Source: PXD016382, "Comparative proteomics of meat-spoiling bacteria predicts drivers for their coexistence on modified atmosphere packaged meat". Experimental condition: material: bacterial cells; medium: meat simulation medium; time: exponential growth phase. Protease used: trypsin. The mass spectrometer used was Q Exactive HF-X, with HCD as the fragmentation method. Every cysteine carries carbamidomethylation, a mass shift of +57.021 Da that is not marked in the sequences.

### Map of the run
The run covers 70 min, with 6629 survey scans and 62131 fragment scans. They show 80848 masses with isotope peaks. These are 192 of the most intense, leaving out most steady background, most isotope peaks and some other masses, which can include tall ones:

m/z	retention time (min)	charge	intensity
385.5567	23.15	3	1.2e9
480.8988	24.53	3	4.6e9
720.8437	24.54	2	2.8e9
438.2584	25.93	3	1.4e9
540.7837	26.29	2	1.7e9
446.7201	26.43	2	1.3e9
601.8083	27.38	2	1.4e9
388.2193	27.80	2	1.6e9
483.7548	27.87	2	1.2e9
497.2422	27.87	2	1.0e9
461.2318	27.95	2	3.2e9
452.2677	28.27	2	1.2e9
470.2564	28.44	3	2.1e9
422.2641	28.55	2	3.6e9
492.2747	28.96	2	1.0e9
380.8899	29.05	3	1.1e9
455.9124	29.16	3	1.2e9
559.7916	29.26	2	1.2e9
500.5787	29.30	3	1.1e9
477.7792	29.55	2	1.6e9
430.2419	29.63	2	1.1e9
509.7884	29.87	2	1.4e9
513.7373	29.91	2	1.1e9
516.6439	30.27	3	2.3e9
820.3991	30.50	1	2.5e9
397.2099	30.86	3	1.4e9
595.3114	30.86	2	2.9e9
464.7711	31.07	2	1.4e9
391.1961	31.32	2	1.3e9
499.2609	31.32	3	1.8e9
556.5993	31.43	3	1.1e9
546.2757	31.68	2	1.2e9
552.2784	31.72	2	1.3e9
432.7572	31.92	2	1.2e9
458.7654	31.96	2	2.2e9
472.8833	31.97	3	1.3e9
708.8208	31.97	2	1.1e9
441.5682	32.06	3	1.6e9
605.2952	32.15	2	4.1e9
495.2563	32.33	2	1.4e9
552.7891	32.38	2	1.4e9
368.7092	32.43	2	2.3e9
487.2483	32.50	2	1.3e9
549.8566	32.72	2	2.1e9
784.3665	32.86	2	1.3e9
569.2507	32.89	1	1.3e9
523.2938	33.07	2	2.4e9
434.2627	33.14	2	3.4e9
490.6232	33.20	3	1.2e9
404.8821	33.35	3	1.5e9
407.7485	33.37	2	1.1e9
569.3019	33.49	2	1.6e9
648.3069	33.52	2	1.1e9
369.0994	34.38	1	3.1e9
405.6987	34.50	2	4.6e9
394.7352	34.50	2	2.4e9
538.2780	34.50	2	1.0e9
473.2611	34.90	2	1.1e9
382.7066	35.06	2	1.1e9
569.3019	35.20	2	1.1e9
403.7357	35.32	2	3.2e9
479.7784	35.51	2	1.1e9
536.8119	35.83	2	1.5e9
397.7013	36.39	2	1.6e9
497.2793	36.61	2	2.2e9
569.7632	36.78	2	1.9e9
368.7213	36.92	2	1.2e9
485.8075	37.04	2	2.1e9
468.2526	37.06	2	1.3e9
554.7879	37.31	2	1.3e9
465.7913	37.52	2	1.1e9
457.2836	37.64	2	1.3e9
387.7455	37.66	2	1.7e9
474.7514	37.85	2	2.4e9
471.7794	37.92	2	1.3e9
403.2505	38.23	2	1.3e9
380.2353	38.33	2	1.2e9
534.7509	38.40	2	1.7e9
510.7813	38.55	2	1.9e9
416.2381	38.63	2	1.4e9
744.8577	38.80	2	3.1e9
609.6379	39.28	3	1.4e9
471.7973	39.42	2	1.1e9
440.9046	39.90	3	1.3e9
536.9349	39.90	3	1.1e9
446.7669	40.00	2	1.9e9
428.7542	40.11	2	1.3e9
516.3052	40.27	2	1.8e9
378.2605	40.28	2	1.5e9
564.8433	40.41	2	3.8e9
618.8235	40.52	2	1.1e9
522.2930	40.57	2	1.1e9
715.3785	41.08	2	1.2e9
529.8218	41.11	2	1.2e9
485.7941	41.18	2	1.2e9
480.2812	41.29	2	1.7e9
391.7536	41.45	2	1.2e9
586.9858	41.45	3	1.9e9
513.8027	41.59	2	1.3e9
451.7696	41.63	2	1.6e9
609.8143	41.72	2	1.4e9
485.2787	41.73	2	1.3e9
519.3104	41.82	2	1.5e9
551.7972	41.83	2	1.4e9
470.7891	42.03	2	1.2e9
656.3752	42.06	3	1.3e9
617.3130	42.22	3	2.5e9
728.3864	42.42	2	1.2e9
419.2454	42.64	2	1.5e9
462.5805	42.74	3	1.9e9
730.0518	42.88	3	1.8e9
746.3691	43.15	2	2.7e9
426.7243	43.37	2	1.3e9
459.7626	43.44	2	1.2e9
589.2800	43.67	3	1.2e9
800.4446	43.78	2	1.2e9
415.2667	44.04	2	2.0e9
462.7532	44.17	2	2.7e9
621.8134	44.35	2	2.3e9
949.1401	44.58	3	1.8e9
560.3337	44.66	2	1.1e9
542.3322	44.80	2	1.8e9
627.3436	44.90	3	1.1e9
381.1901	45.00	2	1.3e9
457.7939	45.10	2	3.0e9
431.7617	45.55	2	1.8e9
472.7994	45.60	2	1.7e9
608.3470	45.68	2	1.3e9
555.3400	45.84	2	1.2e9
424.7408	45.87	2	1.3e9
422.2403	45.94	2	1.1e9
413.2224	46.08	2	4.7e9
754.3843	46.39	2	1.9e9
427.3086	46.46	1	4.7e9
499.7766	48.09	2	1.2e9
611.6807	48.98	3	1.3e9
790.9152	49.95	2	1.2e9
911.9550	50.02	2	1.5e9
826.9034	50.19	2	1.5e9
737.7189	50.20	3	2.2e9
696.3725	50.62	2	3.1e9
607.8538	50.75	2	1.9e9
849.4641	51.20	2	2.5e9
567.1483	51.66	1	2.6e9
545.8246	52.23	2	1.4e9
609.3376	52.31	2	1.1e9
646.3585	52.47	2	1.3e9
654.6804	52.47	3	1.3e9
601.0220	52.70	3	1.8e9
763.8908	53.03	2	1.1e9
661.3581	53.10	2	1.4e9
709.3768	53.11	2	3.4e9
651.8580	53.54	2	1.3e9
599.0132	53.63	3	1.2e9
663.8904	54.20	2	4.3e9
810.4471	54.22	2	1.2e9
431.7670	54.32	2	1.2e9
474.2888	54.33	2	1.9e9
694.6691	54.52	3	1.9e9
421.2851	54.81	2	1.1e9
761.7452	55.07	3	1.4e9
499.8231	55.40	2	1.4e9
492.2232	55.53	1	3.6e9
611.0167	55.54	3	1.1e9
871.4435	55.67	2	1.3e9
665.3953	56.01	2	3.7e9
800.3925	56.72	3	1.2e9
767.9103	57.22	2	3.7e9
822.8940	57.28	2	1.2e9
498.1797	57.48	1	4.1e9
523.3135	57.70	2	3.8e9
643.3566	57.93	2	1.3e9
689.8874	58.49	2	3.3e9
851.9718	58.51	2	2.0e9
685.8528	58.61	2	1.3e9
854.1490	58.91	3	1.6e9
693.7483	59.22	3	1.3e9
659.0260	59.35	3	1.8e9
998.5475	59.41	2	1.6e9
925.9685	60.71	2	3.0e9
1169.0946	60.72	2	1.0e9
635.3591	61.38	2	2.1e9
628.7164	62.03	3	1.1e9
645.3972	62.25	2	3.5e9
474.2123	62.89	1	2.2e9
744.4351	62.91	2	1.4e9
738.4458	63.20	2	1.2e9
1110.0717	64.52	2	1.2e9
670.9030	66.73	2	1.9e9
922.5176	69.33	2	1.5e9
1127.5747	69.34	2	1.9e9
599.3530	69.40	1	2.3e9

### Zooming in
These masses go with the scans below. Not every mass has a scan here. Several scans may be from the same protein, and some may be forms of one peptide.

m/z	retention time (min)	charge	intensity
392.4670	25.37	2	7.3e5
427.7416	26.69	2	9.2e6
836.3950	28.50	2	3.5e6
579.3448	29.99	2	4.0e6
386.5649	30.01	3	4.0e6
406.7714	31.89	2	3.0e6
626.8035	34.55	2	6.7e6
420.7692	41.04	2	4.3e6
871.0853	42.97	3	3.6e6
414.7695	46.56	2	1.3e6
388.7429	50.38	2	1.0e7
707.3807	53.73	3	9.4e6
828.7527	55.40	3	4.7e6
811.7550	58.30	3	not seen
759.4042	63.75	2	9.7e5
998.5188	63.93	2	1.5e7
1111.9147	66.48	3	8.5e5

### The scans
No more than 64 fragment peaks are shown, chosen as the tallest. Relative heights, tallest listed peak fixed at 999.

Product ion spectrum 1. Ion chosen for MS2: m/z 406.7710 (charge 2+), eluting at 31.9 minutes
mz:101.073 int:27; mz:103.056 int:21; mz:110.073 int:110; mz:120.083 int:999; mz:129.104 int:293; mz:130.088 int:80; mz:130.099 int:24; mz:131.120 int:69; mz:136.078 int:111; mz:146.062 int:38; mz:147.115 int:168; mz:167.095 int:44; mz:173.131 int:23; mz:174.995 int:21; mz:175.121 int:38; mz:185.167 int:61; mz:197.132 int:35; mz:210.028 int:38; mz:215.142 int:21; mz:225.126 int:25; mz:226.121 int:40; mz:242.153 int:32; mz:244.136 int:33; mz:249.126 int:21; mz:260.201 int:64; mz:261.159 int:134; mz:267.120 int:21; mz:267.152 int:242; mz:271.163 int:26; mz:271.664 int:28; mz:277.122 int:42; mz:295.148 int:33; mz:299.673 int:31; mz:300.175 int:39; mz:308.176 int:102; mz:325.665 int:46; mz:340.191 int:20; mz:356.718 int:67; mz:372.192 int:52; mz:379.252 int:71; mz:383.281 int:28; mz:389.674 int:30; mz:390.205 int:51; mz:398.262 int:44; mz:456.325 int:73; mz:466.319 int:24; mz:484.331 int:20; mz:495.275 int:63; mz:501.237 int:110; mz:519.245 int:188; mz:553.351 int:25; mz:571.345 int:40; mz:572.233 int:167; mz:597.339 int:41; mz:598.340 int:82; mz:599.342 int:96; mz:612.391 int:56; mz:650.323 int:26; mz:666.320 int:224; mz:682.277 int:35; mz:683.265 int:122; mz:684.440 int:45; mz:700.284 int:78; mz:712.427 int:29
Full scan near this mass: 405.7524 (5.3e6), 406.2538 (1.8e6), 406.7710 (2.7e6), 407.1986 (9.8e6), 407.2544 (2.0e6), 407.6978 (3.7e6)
Peak identities:
- 147.12: y1+
- 260.20: y2+
- 456.33: y4+
- 684.44: y6+
- 129.10: y1-H2O+
- 130.09: y1-NH3+
- 340.19: b3-NH3+
- 398.26: prec-NH3++
Candidates, best first:
  KLDPVIK	90%
Looks chimeric with: RLLTQLPNHK, 3+, precursor 407.25. Ions: b3+ 383.28, b4+ 484.33, y4+ 495.28, b5+ 612.39

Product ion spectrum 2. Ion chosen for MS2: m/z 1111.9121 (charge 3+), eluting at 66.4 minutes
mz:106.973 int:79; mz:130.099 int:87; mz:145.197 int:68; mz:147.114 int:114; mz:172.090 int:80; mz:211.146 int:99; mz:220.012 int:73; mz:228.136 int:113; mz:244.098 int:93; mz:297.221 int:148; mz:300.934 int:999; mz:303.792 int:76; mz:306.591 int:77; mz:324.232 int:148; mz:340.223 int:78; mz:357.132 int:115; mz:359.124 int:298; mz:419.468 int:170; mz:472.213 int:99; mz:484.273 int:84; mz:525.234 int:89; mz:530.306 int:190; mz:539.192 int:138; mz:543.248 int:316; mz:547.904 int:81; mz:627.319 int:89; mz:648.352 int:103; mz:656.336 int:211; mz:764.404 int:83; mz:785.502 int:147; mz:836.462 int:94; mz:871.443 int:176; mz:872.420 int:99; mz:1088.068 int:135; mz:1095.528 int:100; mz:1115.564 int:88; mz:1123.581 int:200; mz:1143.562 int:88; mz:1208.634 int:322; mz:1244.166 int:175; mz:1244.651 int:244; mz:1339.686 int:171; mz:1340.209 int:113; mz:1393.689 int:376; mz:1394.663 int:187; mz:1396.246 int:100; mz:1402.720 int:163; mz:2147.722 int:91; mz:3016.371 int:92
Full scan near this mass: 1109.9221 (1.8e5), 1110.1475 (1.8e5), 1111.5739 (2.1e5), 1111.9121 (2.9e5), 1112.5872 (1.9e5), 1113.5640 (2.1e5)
Peak identities: nothing assigned
Candidates, best first: unassigned

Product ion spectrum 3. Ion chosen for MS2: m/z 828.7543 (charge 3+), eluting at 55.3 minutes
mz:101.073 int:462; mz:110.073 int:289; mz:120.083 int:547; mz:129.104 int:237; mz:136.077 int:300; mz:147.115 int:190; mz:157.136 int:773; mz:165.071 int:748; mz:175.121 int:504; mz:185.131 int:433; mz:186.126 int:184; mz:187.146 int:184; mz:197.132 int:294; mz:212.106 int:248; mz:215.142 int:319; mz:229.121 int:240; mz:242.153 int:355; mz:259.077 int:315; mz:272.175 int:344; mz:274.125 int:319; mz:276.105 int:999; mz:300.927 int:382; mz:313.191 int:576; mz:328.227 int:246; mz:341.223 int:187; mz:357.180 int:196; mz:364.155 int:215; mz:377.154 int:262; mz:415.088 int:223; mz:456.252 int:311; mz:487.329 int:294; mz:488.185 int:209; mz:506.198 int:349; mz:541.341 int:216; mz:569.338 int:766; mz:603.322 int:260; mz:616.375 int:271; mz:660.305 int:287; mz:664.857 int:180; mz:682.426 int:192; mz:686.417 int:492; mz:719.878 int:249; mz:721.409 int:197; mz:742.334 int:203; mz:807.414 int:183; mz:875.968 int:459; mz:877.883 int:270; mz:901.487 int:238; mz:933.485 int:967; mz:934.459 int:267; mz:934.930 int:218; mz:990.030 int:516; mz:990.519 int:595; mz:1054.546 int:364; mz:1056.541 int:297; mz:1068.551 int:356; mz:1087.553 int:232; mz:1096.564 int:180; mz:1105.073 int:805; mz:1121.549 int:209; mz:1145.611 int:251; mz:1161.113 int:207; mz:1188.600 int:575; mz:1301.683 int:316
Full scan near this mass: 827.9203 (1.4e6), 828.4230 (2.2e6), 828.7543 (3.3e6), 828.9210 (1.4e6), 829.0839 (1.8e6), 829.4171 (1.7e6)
Peak identities: nothing assigned
Candidates, best first: unidentified

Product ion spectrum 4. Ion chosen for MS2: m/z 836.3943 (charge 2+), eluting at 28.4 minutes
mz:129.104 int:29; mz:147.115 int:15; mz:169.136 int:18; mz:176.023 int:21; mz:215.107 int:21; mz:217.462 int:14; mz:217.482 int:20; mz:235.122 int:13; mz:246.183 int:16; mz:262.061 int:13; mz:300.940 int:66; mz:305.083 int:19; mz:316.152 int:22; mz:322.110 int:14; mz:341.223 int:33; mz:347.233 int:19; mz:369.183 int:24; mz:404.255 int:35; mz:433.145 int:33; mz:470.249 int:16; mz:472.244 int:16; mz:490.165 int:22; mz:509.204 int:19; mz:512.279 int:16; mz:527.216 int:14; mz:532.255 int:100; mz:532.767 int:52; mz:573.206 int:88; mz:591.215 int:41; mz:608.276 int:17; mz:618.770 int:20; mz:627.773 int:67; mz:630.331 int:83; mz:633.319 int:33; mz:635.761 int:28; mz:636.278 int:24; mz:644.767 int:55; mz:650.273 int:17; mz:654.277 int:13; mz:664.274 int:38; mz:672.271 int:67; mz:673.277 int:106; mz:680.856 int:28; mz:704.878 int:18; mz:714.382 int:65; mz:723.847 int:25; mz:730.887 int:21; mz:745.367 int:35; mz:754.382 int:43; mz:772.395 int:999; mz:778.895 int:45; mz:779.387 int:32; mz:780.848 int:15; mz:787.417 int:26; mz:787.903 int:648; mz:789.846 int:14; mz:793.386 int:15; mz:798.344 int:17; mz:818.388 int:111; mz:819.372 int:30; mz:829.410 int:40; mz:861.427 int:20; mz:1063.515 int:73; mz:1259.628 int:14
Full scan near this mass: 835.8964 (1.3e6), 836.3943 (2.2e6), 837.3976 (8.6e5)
Peak identities: nothing assigned
Candidates, best first: none found

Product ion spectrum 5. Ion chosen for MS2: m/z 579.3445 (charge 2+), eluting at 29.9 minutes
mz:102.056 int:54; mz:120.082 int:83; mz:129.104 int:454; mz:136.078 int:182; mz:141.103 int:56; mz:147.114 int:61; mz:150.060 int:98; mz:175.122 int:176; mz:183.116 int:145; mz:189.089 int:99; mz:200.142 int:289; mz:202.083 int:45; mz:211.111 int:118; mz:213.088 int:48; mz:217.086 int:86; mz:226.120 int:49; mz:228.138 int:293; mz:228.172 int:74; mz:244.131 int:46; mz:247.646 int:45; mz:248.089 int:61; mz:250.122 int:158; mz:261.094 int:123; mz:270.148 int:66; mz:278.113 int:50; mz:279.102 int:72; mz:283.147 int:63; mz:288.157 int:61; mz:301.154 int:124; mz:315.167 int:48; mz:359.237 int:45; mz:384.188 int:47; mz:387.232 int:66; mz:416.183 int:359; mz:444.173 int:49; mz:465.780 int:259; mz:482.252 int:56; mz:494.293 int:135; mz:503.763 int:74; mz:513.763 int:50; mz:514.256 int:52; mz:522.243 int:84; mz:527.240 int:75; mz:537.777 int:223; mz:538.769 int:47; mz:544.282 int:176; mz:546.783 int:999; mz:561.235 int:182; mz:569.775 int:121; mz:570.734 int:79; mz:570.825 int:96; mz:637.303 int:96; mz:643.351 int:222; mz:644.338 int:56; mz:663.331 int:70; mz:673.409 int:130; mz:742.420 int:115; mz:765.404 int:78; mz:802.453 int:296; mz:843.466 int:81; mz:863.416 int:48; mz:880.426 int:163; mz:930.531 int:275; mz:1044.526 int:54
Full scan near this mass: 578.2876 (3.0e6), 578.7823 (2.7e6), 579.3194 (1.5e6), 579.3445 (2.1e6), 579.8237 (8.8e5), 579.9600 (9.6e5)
Peak identities:
- 175.12: y1+
- 673.41: y6+
- 802.45: y7+
- 465.78: y8++
- 228.14: b2+
- 211.11: b2-NH3+
- 200.14: a2+
- 570.83: prec-NH3++
- 102.06: imm. E
Candidates, best first:
  NLKENTVIAR	99%

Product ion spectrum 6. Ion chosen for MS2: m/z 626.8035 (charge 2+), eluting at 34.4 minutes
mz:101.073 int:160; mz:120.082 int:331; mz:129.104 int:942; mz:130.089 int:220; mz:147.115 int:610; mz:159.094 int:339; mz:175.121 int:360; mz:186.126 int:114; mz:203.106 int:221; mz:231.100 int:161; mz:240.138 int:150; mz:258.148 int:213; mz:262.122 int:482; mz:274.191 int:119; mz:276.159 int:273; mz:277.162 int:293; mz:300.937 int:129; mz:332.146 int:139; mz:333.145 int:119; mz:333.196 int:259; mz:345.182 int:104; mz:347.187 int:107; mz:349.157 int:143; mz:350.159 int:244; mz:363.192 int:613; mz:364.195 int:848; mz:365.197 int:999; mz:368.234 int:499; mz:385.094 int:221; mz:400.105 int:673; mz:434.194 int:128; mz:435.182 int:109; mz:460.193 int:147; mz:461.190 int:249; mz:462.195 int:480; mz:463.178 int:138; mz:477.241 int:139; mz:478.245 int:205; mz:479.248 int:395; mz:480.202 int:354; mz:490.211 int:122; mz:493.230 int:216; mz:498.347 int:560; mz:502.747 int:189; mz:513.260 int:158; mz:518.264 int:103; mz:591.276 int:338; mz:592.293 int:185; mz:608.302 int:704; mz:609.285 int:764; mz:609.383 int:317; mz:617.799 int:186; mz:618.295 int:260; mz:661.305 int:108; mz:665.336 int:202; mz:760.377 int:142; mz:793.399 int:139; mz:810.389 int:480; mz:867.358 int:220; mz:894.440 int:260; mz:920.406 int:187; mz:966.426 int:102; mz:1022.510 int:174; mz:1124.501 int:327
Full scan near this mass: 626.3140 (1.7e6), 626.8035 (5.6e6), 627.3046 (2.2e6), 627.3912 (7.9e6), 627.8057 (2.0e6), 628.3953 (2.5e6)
Peak identities:
- 147.12: y1+
- 333.20: y2+
- 493.23: y3+
- 592.29: y4+
- 867.36: y6+
- 966.43: y7+
- 1124.50: y9+
- 186.13: b2+
- 661.31: b6+
- 760.38: b7+
- 920.41: b8+
- 129.10: y1-H2O+
- 130.09: y1-NH3+
- 368.23: b4-H2O+
- 617.80: prec-H2O++
- 618.30: prec-NH3++
- 159.09: imm. W
Candidates, best first:
  KGTVCDVCWK	99%

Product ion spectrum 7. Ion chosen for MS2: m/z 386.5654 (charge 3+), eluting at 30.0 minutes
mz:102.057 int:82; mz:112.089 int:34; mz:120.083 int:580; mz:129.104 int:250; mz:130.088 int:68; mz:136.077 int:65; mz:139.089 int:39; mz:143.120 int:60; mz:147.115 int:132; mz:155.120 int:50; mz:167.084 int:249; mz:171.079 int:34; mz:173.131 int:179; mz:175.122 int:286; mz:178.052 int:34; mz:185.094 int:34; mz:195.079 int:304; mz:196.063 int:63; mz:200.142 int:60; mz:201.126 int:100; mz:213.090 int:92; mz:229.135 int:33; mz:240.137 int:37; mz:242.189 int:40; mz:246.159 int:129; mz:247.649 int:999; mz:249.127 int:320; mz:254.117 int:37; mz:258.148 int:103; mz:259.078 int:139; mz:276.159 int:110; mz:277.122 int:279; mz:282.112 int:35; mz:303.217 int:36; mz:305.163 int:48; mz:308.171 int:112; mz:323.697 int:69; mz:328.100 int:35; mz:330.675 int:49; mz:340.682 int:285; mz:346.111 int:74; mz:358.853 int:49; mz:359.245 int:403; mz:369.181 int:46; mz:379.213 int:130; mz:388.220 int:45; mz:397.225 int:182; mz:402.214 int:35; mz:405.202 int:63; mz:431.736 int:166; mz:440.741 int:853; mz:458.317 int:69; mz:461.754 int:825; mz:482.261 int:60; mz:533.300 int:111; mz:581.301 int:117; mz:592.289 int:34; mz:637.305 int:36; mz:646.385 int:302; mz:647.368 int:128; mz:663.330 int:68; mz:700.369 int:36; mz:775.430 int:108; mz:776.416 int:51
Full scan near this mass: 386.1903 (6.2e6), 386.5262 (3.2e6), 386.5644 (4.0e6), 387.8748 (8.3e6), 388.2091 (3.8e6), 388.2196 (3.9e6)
Peak identities:
- 175.12: y1+
- 246.16: y2+
- 359.25: y3+
- 458.32: y4+
- 700.37: b6+
- 229.14: y2-NH3+
- 200.14: a2+
- 102.06: imm. E
- 112.09: imm. R-NH3
Candidates, best first:
  NLKENTVIAR	90%

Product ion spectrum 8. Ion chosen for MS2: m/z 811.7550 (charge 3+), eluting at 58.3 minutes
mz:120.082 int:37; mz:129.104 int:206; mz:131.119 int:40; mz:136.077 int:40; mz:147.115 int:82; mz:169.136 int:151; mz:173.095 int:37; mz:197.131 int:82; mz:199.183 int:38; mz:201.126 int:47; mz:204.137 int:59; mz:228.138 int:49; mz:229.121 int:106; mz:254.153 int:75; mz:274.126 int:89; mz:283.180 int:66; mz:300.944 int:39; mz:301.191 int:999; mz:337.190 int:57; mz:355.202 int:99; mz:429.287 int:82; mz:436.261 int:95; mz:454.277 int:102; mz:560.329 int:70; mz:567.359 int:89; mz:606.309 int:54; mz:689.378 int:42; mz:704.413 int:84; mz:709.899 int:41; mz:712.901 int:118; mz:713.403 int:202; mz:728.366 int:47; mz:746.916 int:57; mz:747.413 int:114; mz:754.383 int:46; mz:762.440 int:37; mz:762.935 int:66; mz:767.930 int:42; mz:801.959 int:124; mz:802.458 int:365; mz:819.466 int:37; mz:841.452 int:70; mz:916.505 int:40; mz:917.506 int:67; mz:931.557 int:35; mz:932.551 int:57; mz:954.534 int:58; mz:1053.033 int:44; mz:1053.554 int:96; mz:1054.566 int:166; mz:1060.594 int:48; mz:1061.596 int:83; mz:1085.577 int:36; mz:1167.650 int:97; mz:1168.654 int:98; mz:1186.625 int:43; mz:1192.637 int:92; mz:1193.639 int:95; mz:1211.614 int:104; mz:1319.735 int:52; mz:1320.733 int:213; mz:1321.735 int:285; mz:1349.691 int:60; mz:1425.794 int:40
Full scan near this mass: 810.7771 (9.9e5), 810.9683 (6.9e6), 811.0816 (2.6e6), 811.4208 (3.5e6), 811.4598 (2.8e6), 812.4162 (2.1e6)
Peak identities:
- 147.12: y1+
- 204.14: y2+
- 454.28: y4+
- 954.53: b8+
- 120.08: imm. F
Candidates, best first:
  LHREFVATACPHRSWELHGK isolated at M+2	15%
  IDVSSGGFTDKIPSFEDYIAAAK isolated at M+2	15%
More than one peptide fits the precursor and some of the fragments.

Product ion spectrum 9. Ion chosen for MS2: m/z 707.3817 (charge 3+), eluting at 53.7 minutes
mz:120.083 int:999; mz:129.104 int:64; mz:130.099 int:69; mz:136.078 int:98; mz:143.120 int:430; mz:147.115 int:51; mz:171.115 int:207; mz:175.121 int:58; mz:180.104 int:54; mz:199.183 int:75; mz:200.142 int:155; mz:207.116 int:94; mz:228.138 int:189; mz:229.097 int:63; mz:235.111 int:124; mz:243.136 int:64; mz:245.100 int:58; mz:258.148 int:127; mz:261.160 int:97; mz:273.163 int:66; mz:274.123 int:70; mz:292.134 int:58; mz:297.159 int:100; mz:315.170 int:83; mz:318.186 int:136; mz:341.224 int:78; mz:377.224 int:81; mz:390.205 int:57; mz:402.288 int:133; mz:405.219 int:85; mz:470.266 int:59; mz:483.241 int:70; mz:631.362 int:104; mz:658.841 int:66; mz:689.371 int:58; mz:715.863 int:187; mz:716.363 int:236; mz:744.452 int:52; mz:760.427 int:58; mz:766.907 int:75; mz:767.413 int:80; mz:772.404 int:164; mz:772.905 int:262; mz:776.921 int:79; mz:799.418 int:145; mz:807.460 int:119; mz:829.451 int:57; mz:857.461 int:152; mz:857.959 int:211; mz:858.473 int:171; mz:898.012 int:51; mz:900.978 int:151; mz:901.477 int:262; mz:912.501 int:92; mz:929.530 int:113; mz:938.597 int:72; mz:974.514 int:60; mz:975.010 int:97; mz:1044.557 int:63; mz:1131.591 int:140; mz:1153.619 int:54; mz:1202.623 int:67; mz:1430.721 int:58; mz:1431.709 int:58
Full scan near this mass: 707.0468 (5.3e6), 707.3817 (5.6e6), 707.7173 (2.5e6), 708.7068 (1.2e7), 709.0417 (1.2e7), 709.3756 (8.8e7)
Peak identities: nothing assigned
Candidates, best first: not identified

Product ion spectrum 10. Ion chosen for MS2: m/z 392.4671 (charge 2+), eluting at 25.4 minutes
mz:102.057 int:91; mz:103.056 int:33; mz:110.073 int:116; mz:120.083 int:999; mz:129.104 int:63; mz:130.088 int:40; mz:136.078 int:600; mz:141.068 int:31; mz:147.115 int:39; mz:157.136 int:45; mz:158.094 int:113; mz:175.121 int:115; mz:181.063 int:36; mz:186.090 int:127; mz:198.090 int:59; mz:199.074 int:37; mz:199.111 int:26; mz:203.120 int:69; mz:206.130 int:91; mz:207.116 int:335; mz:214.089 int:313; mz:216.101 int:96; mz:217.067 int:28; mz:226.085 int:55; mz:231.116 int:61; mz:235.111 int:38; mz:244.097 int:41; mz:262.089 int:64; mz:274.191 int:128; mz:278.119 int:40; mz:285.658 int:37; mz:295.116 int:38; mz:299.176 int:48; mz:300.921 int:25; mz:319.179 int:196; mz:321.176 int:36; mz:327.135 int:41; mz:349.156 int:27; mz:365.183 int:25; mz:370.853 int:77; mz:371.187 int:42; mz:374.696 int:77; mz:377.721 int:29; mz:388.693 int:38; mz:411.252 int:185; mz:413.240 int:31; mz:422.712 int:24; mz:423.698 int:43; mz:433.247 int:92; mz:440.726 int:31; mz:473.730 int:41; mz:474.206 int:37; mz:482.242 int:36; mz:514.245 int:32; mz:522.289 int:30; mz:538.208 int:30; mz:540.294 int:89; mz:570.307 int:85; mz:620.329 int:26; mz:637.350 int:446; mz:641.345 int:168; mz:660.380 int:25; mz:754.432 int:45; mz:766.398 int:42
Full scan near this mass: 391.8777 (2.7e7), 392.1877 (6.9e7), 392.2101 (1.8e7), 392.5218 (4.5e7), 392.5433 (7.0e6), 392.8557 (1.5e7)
Peak identities: nothing assigned
Candidates, best first: none found

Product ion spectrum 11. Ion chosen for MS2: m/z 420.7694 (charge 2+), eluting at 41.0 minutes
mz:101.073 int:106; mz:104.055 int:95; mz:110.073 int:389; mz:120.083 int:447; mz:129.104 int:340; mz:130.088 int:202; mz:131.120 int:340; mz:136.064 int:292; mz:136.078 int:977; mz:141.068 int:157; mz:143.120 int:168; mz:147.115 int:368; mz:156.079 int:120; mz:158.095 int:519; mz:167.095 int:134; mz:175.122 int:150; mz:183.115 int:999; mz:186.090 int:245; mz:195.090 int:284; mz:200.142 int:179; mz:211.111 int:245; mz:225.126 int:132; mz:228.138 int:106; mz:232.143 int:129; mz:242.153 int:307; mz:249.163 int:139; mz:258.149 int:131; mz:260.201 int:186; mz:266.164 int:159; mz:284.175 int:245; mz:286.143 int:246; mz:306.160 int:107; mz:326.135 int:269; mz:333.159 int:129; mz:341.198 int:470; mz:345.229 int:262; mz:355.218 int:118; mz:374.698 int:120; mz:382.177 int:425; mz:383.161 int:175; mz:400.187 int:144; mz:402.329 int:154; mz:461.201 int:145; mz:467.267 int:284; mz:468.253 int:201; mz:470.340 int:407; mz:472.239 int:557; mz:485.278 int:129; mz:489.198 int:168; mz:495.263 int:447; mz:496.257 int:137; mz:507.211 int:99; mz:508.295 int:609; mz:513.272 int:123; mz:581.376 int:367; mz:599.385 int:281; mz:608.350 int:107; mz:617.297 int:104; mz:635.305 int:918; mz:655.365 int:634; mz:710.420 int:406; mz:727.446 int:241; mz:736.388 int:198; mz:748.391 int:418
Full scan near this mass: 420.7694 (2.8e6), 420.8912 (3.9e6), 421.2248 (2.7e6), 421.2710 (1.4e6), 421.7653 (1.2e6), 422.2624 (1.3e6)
Peak identities:
- 147.12: y1+
- 260.20: y2+
- 470.34: y4+
- 599.39: y5+
- 727.45: y6+
- 242.15: b2+
- 468.25: b4+
- 129.10: y1-H2O+
- 130.09: y1-NH3+
- 581.38: y5-H2O+
- 710.42: y6-NH3+
- 355.22: y6-H2O++
- 225.13: b2-NH3+
- 101.07: imm. Q
Candidates, best first:
  LQEPLLK	99%
Looks chimeric with: QVDGIIYMGHK, 3+, precursor 420.89. Ions: b2+ 228.14, y2+ 284.18, y3+ 341.20, b4+ 400.19, y4+ 472.24, b5+ 513.27, y5+ 635.31, y6+ 748.39

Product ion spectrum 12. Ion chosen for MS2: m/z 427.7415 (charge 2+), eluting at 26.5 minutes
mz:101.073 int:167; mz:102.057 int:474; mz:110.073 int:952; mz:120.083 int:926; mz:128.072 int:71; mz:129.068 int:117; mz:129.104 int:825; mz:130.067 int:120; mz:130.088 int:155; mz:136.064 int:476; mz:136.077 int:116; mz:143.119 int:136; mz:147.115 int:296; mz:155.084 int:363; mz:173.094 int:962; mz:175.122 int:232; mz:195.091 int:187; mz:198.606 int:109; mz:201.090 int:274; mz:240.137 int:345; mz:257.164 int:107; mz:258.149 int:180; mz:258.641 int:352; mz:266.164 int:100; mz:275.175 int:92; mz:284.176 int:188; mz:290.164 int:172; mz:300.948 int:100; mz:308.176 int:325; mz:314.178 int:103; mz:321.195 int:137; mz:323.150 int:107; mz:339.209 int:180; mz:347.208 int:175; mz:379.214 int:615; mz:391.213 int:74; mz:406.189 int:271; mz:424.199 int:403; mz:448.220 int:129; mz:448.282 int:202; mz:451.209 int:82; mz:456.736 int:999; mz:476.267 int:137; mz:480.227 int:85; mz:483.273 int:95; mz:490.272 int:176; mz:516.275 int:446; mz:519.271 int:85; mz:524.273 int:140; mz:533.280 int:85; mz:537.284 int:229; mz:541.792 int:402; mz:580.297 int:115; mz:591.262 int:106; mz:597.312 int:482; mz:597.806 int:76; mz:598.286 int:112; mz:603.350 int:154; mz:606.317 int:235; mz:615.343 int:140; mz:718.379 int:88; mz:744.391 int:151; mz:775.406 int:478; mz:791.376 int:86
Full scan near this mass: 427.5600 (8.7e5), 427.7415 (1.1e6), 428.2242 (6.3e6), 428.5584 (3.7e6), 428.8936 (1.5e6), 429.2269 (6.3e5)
Peak identities:
- 175.12: y1+
- 379.21: y3+
- 516.28: y4+
- 258.64: y4++
- 615.34: y5+
- 308.18: y5++
- 240.14: b2+
- 339.21: b3+
- 476.27: b4+
- 321.20: b3-H2O+
- 101.07: imm. Q
- 110.07: imm. H
- 120.08: imm. F
Candidates, best first:
  (pyro)-QKVHGFR	99%
Looks chimeric with: HGQTLFNAQHK, 3+, precursor 427.56. Ions: y1+ 147.12, b2+ 195.09, y2+ 284.18, b3+ 323.15, b4+ 424.20, y4+ 483.27, b5+ 537.28, y6+ 744.39

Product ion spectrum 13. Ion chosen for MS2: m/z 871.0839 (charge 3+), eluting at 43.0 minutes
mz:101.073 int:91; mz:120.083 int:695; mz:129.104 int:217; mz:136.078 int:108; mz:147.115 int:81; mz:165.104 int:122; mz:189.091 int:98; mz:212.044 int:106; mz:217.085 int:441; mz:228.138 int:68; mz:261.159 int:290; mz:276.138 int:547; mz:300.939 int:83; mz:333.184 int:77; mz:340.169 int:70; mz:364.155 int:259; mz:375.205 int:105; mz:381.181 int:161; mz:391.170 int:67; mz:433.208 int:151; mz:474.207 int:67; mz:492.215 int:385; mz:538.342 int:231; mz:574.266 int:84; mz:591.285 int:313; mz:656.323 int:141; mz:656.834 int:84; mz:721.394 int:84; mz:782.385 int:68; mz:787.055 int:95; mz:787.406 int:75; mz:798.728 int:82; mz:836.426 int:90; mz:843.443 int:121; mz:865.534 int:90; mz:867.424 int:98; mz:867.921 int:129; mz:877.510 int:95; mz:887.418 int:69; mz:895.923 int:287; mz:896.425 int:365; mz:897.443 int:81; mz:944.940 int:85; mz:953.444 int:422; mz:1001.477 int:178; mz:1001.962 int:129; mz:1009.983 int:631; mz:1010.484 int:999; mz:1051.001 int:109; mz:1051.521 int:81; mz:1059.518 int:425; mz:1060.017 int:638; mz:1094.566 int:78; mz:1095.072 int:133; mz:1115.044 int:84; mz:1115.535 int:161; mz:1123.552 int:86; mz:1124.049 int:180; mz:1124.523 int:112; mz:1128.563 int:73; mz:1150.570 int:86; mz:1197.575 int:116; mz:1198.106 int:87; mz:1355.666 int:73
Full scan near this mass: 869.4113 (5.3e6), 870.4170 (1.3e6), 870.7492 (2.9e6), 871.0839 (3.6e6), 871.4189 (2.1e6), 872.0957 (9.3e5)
Peak identities:
- 147.12: y1+
- 261.16: y2+
- 375.21: y3+
- 591.29: y5+
- 1124.05: y20++
- 1197.58: y21++
- 798.73: y21+++
- 217.09: b2+
- 364.16: b3+
- 1010.48: b18++
- 129.10: y1-H2O+
- 1115.04: y20-H2O++
- 1115.54: y20-NH3++
- 1001.48: b18-H2O++
- 1001.96: b18-NH3++
- 189.09: a2+
- 120.08: imm. F
- 136.08: imm. Y
Candidates, best first:
  SEFSYVAENGTIFETTRSSENNK isolated at M+1	65%

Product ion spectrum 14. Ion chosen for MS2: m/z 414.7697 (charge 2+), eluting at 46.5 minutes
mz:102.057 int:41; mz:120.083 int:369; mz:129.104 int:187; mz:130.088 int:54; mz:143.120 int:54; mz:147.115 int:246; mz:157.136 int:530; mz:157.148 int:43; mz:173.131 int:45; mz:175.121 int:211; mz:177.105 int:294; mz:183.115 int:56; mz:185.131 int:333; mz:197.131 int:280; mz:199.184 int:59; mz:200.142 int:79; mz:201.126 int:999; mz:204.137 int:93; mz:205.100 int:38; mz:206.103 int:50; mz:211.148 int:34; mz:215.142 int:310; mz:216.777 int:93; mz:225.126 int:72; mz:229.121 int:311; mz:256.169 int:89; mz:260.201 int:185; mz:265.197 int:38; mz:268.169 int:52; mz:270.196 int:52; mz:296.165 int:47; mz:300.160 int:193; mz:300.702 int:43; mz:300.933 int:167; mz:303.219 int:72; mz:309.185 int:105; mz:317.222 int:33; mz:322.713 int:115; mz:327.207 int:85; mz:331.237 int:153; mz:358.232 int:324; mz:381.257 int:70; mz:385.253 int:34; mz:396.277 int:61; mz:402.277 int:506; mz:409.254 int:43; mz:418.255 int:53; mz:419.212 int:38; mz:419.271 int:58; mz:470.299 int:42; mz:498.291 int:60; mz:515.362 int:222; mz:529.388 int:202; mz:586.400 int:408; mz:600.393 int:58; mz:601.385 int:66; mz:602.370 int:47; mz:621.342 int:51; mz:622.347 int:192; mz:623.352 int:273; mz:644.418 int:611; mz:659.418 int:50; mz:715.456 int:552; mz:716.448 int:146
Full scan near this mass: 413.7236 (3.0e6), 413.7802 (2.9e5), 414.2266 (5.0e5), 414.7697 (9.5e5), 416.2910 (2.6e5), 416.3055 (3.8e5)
Peak identities:
- 147.12: y1+
- 260.20: y2+
- 331.24: y3+
- 402.28: y4+
- 515.36: y5+
- 586.40: y6+
- 129.10: y1-H2O+
- 130.09: y1-NH3+
- 385.25: y4-NH3+
- 225.13: b2-H2O+
- 296.17: b3-H2O+
- 409.25: b4-H2O+
- 102.06: a1+
- 215.14: a2+
- 256.17: int. AIA
- 327.21: int. AIAA
Candidates, best first:
  ELAIAALK	99%

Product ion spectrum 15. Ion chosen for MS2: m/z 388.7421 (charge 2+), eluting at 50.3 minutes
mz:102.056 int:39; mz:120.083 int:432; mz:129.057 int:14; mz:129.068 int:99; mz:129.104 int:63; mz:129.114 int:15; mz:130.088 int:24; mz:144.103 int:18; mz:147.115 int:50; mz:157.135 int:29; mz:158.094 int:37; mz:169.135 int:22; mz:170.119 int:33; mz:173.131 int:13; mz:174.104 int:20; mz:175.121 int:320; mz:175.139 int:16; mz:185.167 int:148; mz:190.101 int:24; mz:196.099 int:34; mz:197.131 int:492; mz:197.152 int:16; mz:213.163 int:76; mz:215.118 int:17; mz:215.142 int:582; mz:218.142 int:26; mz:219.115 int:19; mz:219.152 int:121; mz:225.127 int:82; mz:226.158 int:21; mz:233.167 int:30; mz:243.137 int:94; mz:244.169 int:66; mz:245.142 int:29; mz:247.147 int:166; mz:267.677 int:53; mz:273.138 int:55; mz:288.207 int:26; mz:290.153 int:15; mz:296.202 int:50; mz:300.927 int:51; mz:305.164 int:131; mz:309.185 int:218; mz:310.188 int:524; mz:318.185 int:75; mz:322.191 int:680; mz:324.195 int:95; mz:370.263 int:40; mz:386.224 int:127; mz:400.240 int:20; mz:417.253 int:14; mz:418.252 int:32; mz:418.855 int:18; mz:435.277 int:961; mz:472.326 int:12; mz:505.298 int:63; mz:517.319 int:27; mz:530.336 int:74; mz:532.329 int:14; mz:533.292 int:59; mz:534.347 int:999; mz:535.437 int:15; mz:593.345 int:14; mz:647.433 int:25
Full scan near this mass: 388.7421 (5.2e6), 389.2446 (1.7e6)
Peak identities: nothing assigned
Candidates, best first: no confident match

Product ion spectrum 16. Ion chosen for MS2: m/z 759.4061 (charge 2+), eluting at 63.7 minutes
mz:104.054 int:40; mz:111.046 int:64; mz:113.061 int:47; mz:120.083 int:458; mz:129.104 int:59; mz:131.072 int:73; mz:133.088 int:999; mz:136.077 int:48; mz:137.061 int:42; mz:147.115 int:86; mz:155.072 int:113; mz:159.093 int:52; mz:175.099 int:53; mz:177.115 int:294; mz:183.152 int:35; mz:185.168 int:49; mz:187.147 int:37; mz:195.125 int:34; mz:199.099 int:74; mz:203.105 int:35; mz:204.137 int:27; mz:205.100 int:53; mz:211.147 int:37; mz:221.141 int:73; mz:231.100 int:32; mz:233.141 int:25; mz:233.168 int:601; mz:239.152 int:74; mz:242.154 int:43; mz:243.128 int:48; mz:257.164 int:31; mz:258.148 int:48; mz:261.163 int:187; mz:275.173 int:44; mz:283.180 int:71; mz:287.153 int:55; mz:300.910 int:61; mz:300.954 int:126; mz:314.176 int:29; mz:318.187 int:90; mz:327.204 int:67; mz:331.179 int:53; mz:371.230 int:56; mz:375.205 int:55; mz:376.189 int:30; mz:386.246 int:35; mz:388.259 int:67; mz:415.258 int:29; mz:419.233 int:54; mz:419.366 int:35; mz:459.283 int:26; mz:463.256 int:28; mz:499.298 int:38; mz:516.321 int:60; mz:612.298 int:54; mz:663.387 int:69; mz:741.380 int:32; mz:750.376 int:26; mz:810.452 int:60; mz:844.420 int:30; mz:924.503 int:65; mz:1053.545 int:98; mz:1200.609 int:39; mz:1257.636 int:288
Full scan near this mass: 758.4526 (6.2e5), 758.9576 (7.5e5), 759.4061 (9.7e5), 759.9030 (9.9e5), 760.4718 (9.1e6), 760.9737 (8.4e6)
Peak identities:
- 147.12: y1+
- 275.17: y2+
- 388.26: y3+
- 516.32: y4+
- 663.39: y5+
- 810.45: y6+
- 924.50: y7+
- 1053.55: y8+
- 1200.61: y9+
- 1257.64: y10+
- 261.16: b2+
- 318.19: b3+
- 129.10: y1-H2O+
- 257.16: y2-H2O+
- 258.15: y2-NH3+
- 371.23: y3-NH3+
- 499.30: y4-NH3+
- 233.17: a2+
- 205.10: int. GF
- 242.15: int. QL
- 120.08: imm. F
Candidates, best first:
  FIGFENFFQLQK	99%

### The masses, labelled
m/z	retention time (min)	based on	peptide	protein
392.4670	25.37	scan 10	unknown	-
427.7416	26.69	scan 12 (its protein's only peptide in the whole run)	(pyro)-QKVHGFR	rpmH (rests on one peptide)
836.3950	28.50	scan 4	unknown	-
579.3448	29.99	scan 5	NLKENTVIAR	30S ribosomal protein S27ae (A0AAW9K2N7)
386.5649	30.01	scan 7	NLKENTVIAR	30S ribosomal protein S27ae (A0AAW9K2N7)
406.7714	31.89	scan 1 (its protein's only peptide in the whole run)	KLDPVIK	Glycerophosphodiester phosphodiesterase (A0AAW9JXP5) (rests on one peptide)
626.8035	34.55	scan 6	KGTVCDVCWK	30S ribosomal protein S27ae (A0AAW9K2N7)
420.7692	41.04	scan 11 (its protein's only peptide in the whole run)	LQEPLLK	Permease IIC component (A0AAW9JXY0) (rests on one peptide)
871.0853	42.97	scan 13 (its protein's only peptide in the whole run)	SEFSYVAENGTIFETTRSSENNK isolated at M+1 (uncertain)	potA, if the peptide is right (rests on one peptide)
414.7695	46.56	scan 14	ELAIAALK	Gfo/Idh/MocA family oxidoreductase (A0AAW9JLF0)
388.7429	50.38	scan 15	unknown	-
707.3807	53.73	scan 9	unknown	-
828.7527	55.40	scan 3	unknown	-
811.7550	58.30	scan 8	LHREFVATACPHRSWELHGK isolated at M+2 (only a guess)	-
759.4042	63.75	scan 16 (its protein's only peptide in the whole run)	FIGFENFFQLQK	potA (rests on one peptide)
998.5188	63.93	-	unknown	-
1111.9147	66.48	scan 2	unknown	-

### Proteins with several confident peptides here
- Scans 5, 6 and 7: 2 peptides of 30S ribosomal protein S27ae (RAK27_07780, A0AAW9K2N7). These scans cover residues 13-22 and 39-48 of its 51 residues.